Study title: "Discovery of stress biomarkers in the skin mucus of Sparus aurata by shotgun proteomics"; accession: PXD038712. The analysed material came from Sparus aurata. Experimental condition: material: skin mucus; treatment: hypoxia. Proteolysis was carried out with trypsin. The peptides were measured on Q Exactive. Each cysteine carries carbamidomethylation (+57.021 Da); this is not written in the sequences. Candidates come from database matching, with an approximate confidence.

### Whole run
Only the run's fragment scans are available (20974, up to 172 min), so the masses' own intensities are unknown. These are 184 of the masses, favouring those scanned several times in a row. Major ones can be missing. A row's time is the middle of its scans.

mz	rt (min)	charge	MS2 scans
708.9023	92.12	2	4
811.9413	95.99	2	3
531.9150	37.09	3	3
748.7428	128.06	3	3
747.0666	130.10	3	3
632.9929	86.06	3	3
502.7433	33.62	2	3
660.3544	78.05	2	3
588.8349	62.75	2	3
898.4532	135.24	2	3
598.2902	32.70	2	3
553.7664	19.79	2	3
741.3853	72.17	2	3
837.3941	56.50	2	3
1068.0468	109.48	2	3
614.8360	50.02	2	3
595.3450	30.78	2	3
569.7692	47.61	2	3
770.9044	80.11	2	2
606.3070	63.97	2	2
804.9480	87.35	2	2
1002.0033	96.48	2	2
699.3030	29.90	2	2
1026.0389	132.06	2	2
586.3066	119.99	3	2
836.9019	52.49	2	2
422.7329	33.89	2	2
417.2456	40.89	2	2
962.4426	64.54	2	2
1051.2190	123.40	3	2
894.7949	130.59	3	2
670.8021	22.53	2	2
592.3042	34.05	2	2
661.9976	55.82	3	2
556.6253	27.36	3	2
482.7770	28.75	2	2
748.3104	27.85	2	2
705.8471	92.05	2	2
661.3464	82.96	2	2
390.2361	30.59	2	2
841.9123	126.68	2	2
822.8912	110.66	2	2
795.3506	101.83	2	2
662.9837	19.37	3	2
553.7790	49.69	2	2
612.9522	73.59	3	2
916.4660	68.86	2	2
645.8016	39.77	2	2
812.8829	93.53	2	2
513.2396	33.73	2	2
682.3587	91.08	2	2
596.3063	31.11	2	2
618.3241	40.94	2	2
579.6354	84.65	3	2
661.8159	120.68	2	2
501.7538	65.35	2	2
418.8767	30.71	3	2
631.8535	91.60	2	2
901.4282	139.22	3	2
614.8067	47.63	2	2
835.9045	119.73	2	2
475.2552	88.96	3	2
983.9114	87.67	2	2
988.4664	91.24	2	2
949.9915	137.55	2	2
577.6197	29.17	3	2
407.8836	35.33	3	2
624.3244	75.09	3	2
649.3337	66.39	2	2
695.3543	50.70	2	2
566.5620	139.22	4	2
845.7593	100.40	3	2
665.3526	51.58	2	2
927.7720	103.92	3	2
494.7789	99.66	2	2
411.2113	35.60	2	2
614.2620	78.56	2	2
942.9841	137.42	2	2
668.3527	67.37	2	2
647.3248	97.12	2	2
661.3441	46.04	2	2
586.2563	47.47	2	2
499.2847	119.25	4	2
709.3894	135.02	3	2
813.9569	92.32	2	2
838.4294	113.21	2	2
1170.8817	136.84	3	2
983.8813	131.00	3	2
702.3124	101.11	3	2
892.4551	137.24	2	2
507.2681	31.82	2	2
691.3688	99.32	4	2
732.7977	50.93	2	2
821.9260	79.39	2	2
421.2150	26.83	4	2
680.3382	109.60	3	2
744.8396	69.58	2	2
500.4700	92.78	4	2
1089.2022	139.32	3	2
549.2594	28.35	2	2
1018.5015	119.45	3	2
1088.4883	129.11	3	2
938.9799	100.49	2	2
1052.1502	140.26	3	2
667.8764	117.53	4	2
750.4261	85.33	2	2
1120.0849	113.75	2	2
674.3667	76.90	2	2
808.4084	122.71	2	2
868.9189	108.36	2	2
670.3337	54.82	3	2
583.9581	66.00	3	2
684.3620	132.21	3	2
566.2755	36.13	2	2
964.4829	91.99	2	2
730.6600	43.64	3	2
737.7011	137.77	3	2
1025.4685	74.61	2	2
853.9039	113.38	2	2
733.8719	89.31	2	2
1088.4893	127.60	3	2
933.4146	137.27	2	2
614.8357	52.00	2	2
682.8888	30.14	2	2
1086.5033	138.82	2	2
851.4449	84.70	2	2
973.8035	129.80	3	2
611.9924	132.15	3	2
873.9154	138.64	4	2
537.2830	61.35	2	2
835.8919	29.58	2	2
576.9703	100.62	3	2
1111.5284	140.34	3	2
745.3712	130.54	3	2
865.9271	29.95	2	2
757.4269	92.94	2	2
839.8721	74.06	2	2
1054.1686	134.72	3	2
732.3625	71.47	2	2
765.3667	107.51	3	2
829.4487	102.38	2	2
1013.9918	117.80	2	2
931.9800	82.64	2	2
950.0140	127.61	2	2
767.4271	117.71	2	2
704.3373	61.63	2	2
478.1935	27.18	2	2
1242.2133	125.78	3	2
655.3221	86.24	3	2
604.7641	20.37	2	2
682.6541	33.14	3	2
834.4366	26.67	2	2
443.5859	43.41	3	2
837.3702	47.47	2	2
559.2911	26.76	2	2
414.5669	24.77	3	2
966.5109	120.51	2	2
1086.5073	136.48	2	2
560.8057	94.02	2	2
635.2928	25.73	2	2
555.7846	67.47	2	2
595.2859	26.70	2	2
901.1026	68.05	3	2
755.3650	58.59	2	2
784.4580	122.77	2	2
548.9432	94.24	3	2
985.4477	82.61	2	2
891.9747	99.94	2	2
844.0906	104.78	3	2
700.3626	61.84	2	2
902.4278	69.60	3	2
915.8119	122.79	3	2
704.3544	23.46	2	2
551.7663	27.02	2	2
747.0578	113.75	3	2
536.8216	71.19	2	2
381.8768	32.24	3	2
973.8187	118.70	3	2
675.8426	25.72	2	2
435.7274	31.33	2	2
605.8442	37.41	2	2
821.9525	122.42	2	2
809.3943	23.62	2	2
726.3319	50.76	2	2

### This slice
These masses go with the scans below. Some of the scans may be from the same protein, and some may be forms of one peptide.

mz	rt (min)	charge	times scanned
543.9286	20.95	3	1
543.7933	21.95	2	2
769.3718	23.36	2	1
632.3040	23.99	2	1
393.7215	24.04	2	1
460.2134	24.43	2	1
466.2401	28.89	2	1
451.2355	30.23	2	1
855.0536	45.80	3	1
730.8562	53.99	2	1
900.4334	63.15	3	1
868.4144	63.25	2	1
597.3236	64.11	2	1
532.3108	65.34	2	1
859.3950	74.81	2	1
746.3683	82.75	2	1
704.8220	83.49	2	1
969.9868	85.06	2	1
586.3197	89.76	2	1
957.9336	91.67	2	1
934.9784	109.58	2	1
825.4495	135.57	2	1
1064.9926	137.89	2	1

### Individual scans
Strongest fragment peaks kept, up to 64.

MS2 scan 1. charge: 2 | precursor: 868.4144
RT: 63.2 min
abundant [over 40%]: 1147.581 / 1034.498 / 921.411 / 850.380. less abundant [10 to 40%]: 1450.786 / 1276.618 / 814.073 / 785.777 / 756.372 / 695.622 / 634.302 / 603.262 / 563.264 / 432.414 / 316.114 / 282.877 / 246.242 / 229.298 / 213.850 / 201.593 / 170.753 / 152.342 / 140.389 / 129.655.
Peaks accounted for: [(316.114, "int(GEE)"), (563.264, "y5"), (634.302, "y6"), (850.380, "y8"), (921.411, "y9"), (1034.498, "y10"), (1147.581, "y11"), (1276.618, "y12")]
Leading candidate: VSSGEEILATDATDAEK, fairly high

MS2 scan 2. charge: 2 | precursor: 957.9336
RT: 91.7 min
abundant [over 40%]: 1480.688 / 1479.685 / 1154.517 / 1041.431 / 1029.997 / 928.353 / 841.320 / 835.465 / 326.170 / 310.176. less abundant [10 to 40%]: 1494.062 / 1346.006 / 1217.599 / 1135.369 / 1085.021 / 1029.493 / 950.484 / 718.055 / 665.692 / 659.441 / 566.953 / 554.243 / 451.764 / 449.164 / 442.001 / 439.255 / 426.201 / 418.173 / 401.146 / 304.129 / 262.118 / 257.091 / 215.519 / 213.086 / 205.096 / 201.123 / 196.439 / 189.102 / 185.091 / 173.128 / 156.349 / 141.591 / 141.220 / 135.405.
Peaks accounted for: [(205.096, "b2"), (262.118, "b3"), (310.176, "y2"), (326.170, "int(PDI)"), (418.173, "b5-H2O"), (439.255, "int(PDII)"), (554.243, "y4"), (841.320, "y7"), (928.353, "y8"), (1041.431, "y9"), (1154.517, "y10"), (1479.685, "y13"), (1480.688, "y13 isotope")]
Leading candidate: FGGSSPDIILSGDDEDYK, high

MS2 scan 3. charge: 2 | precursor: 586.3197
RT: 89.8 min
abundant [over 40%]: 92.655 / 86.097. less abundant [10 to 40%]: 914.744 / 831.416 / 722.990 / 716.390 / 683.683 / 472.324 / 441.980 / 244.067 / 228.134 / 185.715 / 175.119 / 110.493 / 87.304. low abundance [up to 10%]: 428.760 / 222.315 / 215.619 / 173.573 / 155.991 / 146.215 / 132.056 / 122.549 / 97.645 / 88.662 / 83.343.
Peaks accounted for: [(86.097, "imm(L/I)"), (175.119, "y1"), (228.134, "b3"), (472.324, "y4"), (716.390, "y6"), (831.416, "y7")]
Leading candidate: GGIIDEDALLR, high

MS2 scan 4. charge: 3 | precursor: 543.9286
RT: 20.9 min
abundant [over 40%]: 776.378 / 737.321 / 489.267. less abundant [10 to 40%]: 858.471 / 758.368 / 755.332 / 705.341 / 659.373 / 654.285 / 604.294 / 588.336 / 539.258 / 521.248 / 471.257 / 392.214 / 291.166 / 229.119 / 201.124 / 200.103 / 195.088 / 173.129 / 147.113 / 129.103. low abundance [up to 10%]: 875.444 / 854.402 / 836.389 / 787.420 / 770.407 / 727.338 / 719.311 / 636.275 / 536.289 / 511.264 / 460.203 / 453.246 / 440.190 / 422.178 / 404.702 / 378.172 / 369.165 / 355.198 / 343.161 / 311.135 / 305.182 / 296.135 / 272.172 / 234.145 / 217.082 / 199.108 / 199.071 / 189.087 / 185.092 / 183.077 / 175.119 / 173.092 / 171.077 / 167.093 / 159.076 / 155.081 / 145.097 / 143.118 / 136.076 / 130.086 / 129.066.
Peaks accounted for: [(129.103, "y1-H2O"), (130.086, "y1-NH3"), (145.097, "int(AT-CO)"), (147.113, "y1"), (155.081, "int(AT-H2O)"), (159.076, "int(TG)"), (167.093, "a2"), (173.092, "int(AT)"), (173.129, "int(TV-CO)"), (189.087, "int(DT-CO)"), (195.088, "b2"), (199.071, "int(DT-H2O)"), (199.108, "int(PT)"), (201.124, "int(TV)"), (217.082, "int(DT)"), (234.145, "y2"), (291.166, "y3"), (296.135, "b3"), (343.161, "int(PTGS)"), (369.165, "b8-H2O²⁺"), (378.172, "b8²⁺"), (392.214, "y4"), (422.178, "b5-H2O"), (440.190, "b5"), (471.257, "y5-H2O"), (489.267, "y5"), (511.264, "a6"), (521.248, "b6-H2O"), (539.258, "b6"), (604.294, "y6"), (636.275, "b7-H2O"), (654.285, "b7"), (705.341, "y7"), (727.338, "a8"), (737.321, "b8-H2O"), (755.332, "b8"), (758.368, "y8-H2O"), (776.378, "y8"), (836.389, "b9-H2O"), (854.402, "b9"), (875.444, "y9")]
Leading candidate: GHTGSVDTVATDPTGSK, high
Apparently also in the isolation window: VEAQAPSVASK (2+, m/z 543.79): b2 229.119, y3 305.182, y6 588.336, y7 659.373, y9 858.471

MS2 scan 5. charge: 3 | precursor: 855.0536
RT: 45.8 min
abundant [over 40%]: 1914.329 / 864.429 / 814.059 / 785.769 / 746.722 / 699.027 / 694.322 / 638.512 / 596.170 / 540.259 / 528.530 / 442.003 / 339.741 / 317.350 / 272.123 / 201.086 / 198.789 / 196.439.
Peaks accounted for: [(201.086, "b2"), (272.123, "b3"), (694.322, "y6"), (864.429, "y8")]
Leading candidate: AEAEAEEPKEEEEEVAVTESTEK, low

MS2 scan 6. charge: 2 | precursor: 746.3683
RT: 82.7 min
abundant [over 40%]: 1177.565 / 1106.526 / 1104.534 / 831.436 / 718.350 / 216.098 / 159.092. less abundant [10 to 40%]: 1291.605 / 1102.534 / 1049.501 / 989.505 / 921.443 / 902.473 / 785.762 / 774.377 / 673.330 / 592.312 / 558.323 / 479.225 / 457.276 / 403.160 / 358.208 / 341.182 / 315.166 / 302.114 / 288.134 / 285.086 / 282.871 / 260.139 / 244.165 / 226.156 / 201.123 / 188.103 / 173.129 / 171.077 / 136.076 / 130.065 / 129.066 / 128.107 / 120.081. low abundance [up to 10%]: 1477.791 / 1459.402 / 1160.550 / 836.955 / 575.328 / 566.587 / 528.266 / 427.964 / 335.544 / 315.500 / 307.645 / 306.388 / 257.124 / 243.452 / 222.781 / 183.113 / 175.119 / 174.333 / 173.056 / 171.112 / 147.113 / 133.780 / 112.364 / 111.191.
Peaks accounted for: [(120.081, "imm(F)"), (136.076, "imm(Y)"), (175.119, "y1"), (188.103, "a2"), (216.098, "b2"), (257.124, "int(AGQ)"), (315.166, "b3"), (673.330, "y5"), (718.350, "b7"), (774.377, "y6"), (921.443, "y7"), (1049.501, "y8"), (1106.526, "y9"), (1177.565, "y10")]
Leading candidate: TNVAGQFTYFSTR, high
Apparently also in the isolation window: VTWDSALCTVNPK (2+, m/z 745.87): y1 147.113, b2 201.123, y2 244.165, y3 358.208, y4 457.276, y5 558.323, y7 831.436, y8 902.473, y9 989.505, y10 1104.534

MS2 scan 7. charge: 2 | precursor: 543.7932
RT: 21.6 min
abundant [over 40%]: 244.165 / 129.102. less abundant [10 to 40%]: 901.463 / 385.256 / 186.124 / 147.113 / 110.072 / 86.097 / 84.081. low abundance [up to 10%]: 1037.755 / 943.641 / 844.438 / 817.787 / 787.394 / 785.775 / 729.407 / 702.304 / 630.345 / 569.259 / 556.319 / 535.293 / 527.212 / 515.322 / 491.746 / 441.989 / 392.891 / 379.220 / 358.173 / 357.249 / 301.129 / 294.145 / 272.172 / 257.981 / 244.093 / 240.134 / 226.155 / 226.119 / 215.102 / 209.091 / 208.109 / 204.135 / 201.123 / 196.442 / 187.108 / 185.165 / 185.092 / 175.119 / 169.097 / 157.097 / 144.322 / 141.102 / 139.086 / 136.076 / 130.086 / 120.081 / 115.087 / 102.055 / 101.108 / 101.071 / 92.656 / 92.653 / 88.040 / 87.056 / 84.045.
Peaks accounted for: [(84.081, "imm(K-NH3)"), (86.097, "imm(L/I)"), (88.040, "imm(D)"), (101.108, "imm(K)"), (129.102, "y1-H2O"), (130.086, "y1-NH3"), (147.113, "y1"), (169.097, "b2-NH3"), (186.124, "b2"), (226.119, "b3-NH3"), (226.155, "y2-H2O"), (244.165, "y2"), (357.249, "y3"), (358.173, "b4"), (515.322, "y5"), (630.345, "y6"), (844.438, "y8"), (901.463, "y9")]
Leading candidate: GKGDVDASLPK, high

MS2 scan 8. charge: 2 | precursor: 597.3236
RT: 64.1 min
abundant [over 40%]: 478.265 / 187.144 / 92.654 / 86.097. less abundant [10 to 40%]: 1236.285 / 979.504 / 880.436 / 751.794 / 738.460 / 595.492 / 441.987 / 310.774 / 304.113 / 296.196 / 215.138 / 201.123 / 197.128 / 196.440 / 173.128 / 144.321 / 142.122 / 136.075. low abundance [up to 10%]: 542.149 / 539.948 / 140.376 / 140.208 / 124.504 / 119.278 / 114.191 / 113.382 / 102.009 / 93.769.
Peaks accounted for: [(86.097, "imm(L/I)"), (173.128, "int(TV-CO)"), (187.144, "a2"), (197.128, "b2-H2O"), (201.123, "int(TV)"), (215.138, "b2"), (296.196, "b3-H2O"), (304.113, "int(SSE)"), (478.265, "y4"), (880.436, "y8"), (979.504, "y9")]
Leading candidate: ITVSSEVPFSK, fairly high

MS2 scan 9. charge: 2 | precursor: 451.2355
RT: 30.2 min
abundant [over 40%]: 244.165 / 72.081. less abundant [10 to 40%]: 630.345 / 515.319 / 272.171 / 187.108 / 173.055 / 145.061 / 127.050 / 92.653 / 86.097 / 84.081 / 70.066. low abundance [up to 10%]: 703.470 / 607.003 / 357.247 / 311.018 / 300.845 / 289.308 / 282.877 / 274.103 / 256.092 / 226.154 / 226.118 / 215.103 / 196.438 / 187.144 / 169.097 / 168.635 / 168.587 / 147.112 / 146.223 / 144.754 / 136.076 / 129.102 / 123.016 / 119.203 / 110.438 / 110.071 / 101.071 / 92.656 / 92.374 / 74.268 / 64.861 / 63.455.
Relative to scan 7, the neutral mass is about 185.12 Da lighter. Shared peaks include that scan's y1, y2, y3, y5 and y6. Shifted by that mass: that scan's b4 to 173.055 (b2 here).
Peaks accounted for: [(70.066, "imm(P)"), (72.081, "imm(V)"), (84.081, "imm(K-NH3)"), (86.097, "imm(L/I)"), (129.102, "y1-H2O"), (145.061, "a2"), (147.112, "y1"), (173.055, "b2"), (187.108, "int(DV-CO)"), (215.103, "int(DV)"), (226.154, "y2-H2O"), (244.165, "y2"), (256.092, "int(DAS-H2O)"), (274.103, "int(DAS)"), (357.247, "y3"), (515.319, "y5"), (630.345, "y6")]
Leading candidate: GDVDASLPK, high

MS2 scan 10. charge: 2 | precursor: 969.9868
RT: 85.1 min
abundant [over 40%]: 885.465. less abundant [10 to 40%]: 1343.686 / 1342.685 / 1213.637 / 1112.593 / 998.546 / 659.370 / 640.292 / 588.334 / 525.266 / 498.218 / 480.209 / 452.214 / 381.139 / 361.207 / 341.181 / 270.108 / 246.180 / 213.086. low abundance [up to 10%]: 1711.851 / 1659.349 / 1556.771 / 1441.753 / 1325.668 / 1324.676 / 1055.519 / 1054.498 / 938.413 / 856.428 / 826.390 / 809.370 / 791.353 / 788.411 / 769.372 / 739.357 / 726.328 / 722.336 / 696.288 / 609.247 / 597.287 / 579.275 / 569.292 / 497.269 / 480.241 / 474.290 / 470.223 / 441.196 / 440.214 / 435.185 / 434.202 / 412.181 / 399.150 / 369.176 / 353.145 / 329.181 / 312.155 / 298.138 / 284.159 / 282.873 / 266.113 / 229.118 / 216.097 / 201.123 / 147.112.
Peaks accounted for: [(147.112, "y1"), (201.123, "a2"), (213.086, "int(PD)"), (216.097, "int(TN)"), (229.118, "b2"), (246.180, "y2"), (270.108, "int(GPD)"), (298.138, "int(PEA)"), (312.155, "int(PDV)"), (329.181, "int(TNL)"), (361.207, "y3"), (369.176, "int(GPDV)"), (399.150, "int(EGPD)"), (412.181, "int(PEAN)"), (441.196, "int(PDVE)"), (470.223, "a5"), (474.290, "y4"), (480.209, "b5-H2O"), (498.218, "b5"), (525.266, "int(PEANI)"), (569.292, "a6"), (579.275, "b6-H2O"), (588.334, "y5"), (597.287, "b6"), (640.292, "int(PEANID)"), (659.370, "y6"), (726.328, "b7"), (788.411, "y7"), (809.370, "b8-H2O"), (885.465, "y8"), (998.546, "y9"), (1054.498, "b10"), (1112.593, "y10"), (1213.637, "y11"), (1324.676, "y12-H2O"), (1342.685, "y12"), (1343.686, "y12 isotope"), (1441.753, "y13"), (1556.771, "y14")]
Leading candidate: VEGPDVETNLPEANIDVK, high

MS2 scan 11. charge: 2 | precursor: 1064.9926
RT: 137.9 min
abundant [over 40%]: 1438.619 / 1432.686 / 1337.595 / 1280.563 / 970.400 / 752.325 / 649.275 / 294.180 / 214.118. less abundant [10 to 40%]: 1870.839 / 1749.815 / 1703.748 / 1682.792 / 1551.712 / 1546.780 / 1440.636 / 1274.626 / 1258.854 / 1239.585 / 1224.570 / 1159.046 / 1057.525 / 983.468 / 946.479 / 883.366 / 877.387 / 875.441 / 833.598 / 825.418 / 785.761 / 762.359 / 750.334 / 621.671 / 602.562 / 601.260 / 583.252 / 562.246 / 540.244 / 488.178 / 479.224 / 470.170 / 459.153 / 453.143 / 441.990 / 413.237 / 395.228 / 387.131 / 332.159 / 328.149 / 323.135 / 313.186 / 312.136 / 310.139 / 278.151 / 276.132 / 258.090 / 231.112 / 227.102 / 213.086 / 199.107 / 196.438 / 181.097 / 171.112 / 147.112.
Peaks accounted for: [(147.112, "y1"), (231.112, "b2-H2O"), (294.180, "y2"), (413.237, "int(PTIT)"), (459.153, "int(PDMD)"), (540.244, "y4"), (583.252, "y10-H2O²⁺"), (752.325, "y6"), (883.366, "y7"), (970.400, "y8"), (1280.563, "y11"), (1337.595, "y12"), (1438.619, "y13"), (1551.712, "y14"), (1703.748, "b16-NH3"), (1749.815, "y16")]
Leading candidate: FTMPTITGPNVSMPDMDFK, high

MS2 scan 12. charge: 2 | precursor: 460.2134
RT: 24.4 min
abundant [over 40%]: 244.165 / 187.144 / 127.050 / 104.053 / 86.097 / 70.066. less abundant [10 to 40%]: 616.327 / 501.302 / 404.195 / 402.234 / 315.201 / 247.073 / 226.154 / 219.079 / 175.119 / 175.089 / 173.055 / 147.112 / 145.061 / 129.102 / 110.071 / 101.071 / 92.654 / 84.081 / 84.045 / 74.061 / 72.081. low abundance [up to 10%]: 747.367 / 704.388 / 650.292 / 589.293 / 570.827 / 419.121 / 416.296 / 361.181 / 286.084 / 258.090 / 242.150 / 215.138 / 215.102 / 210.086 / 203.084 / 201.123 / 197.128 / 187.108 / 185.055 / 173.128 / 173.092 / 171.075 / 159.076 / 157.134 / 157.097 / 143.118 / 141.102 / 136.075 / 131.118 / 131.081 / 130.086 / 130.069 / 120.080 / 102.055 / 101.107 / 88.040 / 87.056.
Peaks accounted for: [(70.066, "imm(P)"), (72.081, "imm(V)"), (84.081, "imm(K-NH3)"), (88.040, "imm(D)"), (101.107, "imm(K)"), (104.053, "imm(M)"), (129.102, "y1-H2O"), (130.086, "y1-NH3"), (131.081, "int(SA-CO)"), (145.061, "a2"), (147.112, "y1"), (159.076, "int(SA)"), (173.055, "b2"), (187.108, "int(VS)"), (215.102, "int(DV)"), (219.079, "int(DM-CO)"), (226.154, "y2-H2O"), (242.150, "y5-H2O²⁺"), (244.165, "y2"), (247.073, "int(DM)"), (286.084, "b3-H2O"), (315.201, "y3"), (402.234, "y4"), (419.121, "b4"), (501.302, "y5"), (616.327, "y6"), (747.367, "y7")]
Leading candidate: GDMDVSAPK, high

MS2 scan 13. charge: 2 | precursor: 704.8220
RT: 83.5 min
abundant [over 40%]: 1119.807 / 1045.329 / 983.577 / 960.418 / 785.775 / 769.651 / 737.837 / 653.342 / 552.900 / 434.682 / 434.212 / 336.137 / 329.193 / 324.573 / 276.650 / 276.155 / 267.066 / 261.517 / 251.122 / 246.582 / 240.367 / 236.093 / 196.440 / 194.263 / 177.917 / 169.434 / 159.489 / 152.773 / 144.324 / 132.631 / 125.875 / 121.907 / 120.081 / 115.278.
Peaks accounted for: [(120.081, "imm(F)"), (251.122, "a2"), (329.193, "y3"), (336.137, "b3"), (960.418, "y8")]
Leading candidate: MFGICVQEDGPR, fairly high

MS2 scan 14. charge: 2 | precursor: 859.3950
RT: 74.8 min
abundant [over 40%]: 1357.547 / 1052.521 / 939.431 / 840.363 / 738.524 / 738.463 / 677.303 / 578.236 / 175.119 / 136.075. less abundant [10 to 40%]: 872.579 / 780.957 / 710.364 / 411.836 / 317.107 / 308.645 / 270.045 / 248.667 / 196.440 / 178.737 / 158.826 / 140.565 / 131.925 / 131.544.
Peaks accounted for: [(136.075, "imm(Y)"), (175.119, "y1"), (317.107, "int(NSD)"), (578.236, "y5"), (677.303, "y6"), (840.363, "y7"), (939.431, "y8"), (1052.521, "y9")]
Leading candidate: YSNSDVIVYVGCGER, fairly high

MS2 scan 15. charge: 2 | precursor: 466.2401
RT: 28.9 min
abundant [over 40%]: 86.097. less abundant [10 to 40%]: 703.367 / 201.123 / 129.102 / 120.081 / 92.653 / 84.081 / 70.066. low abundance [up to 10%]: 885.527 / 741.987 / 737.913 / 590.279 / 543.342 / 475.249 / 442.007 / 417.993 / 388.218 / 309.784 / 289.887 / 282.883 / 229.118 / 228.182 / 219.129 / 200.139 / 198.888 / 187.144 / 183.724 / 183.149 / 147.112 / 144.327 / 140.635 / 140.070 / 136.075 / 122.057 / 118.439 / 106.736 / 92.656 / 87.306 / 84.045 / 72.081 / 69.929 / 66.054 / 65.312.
Peaks accounted for: [(70.066, "imm(P)"), (84.081, "imm(K-NH3)"), (86.097, "imm(L/I)"), (129.102, "y1-H2O"), (147.112, "y1"), (201.123, "a2"), (229.118, "b2"), (388.218, "y4"), (475.249, "y5"), (590.279, "y6"), (703.367, "y7")]
Leading candidate: IDIDSPSGK, high

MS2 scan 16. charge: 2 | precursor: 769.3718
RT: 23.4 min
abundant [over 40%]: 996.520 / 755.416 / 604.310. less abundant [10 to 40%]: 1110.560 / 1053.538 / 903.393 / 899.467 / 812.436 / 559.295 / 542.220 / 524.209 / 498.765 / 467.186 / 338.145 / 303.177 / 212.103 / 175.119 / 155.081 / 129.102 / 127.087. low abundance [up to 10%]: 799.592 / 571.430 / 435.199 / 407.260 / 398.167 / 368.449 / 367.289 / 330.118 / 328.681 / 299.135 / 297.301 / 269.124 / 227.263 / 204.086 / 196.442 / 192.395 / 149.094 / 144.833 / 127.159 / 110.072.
Peaks accounted for: [(127.087, "int(GP-CO)"), (155.081, "int(GP)"), (175.119, "y1"), (212.103, "int(GPG)"), (269.124, "int(GPGG)"), (299.135, "int(SGPG)"), (303.177, "y3"), (467.186, "b6-H2O"), (498.765, "y11²⁺"), (524.209, "b7-H2O"), (542.220, "b7"), (559.295, "y6"), (604.310, "y14²⁺"), (755.416, "y8"), (812.436, "y9"), (899.467, "y10"), (996.520, "y11"), (1053.538, "y12"), (1110.560, "y13")]
Leading candidate: GESGPGGPSGPVGQAGAR, high

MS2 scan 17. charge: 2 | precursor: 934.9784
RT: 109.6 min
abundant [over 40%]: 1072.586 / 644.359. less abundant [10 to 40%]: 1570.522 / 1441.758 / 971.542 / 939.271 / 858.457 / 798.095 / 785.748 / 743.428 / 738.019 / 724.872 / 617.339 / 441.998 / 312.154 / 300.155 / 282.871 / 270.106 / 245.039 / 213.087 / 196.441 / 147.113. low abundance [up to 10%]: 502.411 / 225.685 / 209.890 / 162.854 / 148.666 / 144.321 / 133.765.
Peaks accounted for: [(147.113, "y1"), (213.087, "int(PD)"), (270.106, "int(GPD)"), (300.155, "b3"), (312.154, "int(PDV)"), (644.359, "y6"), (743.428, "y7"), (858.457, "y8"), (971.542, "y9"), (1072.586, "y10")]
Leading candidate: ADIEGPDVTIDVPEIGTK, fairly high

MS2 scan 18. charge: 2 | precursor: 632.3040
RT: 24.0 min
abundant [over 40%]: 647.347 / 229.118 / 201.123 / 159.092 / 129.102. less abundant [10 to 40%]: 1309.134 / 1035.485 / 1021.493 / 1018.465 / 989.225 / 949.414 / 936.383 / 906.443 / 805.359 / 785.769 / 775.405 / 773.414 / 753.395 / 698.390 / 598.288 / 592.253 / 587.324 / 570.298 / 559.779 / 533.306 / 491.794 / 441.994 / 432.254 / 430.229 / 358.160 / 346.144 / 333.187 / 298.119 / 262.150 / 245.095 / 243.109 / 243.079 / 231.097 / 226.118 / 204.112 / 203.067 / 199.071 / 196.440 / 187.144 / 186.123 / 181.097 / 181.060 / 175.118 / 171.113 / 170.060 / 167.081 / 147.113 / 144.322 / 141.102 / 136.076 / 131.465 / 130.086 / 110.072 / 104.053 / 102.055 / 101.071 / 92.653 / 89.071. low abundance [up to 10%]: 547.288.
Peaks accounted for: [(101.071, "imm(Q)"), (102.055, "imm(E)"), (104.053, "imm(M)"), (175.118, "y1"), (201.123, "a2"), (229.118, "b2"), (262.150, "y2"), (333.187, "y3"), (358.160, "b3"), (432.254, "y4"), (533.306, "y5"), (647.347, "y6"), (775.405, "y7"), (906.443, "y8"), (1018.465, "y9-NH3"), (1035.485, "y9")]
Leading candidate: VEEMQNTVASR, high

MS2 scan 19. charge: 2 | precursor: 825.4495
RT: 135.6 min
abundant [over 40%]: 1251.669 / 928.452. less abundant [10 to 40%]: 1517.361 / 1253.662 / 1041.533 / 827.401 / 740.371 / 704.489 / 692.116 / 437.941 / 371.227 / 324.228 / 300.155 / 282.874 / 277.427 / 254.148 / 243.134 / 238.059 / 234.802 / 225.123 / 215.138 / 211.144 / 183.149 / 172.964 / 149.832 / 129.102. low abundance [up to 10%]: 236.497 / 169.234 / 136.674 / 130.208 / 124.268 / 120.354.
Peaks accounted for: [(183.149, "int(PI-CO)"), (211.144, "int(PI)"), (215.138, "a2"), (225.123, "b2-H2O"), (243.134, "b2"), (254.148, "int(GVP)"), (300.155, "b3"), (324.228, "int(PII)"), (740.371, "y6"), (827.401, "y7"), (928.452, "y8"), (1041.533, "y9"), (1251.669, "y11")]
Leading candidate: ELGVPIITSPSFFSR, high

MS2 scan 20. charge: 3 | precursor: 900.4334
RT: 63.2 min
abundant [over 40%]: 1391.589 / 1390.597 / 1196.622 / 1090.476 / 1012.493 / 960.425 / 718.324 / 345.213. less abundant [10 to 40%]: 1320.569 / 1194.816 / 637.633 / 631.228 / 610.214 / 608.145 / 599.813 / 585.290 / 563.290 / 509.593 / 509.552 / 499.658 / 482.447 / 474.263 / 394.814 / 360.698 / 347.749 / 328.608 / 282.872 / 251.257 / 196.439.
Peaks accounted for: [(345.213, "y3"), (563.290, "b10²⁺"), (585.290, "y5-H2O"), (718.324, "y6"), (960.425, "y8"), (1012.493, "b9"), (1196.622, "b11"), (1390.597, "y12"), (1391.589, "y12 isotope")]
Leading candidate: TAINKEEPELAIATEENQDEEPTK, fairly high

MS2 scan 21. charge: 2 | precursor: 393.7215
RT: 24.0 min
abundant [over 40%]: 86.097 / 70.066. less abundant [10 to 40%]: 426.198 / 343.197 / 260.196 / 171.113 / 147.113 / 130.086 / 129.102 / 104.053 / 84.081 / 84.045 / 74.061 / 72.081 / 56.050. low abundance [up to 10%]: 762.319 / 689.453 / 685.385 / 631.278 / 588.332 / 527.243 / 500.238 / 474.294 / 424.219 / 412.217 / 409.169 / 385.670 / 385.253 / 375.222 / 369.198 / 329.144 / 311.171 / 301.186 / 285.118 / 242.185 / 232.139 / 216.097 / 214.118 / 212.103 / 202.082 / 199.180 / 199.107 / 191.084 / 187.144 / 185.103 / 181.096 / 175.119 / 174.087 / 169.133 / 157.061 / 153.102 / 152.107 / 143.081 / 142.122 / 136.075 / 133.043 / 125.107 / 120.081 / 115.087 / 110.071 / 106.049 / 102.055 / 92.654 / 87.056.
Peaks accounted for: [(70.066, "imm(P)"), (72.081, "imm(V)"), (74.061, "a1"), (84.081, "imm(K-NH3)"), (86.097, "imm(L/I)"), (87.056, "imm(N)"), (129.102, "y1-H2O"), (130.086, "y1-NH3"), (147.113, "y1"), (171.113, "a2"), (181.096, "b2-H2O"), (199.107, "b2"), (212.103, "int(PN)"), (214.118, "int(NV)"), (242.185, "y2-H2O"), (260.196, "y2"), (311.171, "int(PNV)"), (329.144, "int(NVD)"), (343.197, "y6²⁺"), (375.222, "y3"), (412.217, "b4"), (426.198, "int(PNVD)"), (474.294, "y4"), (527.243, "b5"), (588.332, "y5"), (685.385, "y6")]
Leading candidate: TPNVDIK, high

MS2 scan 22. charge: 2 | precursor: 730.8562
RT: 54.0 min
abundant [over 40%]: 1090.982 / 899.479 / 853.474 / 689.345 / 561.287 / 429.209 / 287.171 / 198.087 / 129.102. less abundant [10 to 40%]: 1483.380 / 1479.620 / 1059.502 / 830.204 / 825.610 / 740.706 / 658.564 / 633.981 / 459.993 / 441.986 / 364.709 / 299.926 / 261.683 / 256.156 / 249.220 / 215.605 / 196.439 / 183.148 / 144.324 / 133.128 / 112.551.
Peaks accounted for: [(198.087, "b3-H2O"), (561.287, "y5"), (689.345, "y7"), (899.479, "y9"), (1059.502, "y10")]
Leading candidate: GTGVSCPIGAGKDEL, fairly high

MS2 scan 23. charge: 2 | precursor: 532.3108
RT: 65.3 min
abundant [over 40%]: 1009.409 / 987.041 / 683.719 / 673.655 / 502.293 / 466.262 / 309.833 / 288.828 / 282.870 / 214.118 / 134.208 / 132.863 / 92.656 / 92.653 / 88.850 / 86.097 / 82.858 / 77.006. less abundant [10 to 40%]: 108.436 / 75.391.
Peaks accounted for: [(86.097, "imm(L/I)"), (214.118, "b3"), (466.262, "y4")]
Leading candidate: VGGALTVTAFK, low

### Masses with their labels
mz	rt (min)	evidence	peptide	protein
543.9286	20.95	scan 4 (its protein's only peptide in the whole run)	GHTGSVDTVATDPTGSK	WDR12 (rests on one peptide)
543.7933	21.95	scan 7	GKGDVDASLPK	AHNAK
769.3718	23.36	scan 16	GESGPGGPSGPVGQAGAR	COL1A2
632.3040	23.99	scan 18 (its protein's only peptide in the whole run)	VEEMQNTVASR	GOLGA3 (rests on one peptide)
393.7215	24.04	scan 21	TPNVDIK	AHNAK
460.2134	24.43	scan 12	GDMDVSAPK	AHNAK
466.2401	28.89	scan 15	IDIDSPSGK	AHNAK
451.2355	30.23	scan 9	GDVDASLPK	AHNAK
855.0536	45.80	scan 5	AEAEAEEPKEEEEEVAVTESTEK (uncertain)	NOP58, if the peptide is right
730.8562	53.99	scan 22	GTGVSCPIGAGKDEL	msrab
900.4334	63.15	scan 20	TAINKEEPELAIATEENQDEEPTK	a variant or close relative of TCERG1
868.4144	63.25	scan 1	VSSGEEILATDATDAEK	fam83hb
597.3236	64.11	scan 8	ITVSSEVPFSK	Large ribosomal subunit protein eL22 (A0A671VHW6)
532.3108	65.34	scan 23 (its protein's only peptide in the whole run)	VGGALTVTAFK (uncertain)	Alpha-2-HS-glycoprotein 2 (A0A671UQD9), if the peptide is right (rests on one peptide)
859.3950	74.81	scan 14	YSNSDVIVYVGCGER	ATP6V1A
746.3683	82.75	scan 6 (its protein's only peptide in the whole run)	TNVAGQFTYFSTR	ptgdsa (rests on one peptide)
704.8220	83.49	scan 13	MFGICVQEDGPR	MLKL
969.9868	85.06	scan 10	VEGPDVETNLPEANIDVK	AHNAK
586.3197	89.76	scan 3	GGIIDEDALLR	PHGDH
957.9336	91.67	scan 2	FGGSSPDIILSGDDEDYK	AHNAK
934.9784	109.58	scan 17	ADIEGPDVTIDVPEIGTK	AHNAK
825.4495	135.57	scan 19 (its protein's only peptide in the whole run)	ELGVPIITSPSFFSR	STXBP3 (rests on one peptide)
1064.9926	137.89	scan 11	FTMPTITGPNVSMPDMDFK	AHNAK

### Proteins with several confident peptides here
- Scans 2, 7, 9, 10, 11, 12, 15, 17 and 21: 9 peptides of AHNAK nucleoprotein (AHNAK, A0A671VWS5). These scans cover residues 51-68, 773-790, 946-954, 1015-1021, 1063-1073, 2157-2175, 2908-2925, 3488-3496 and 6004-6012 of its 6582 residues.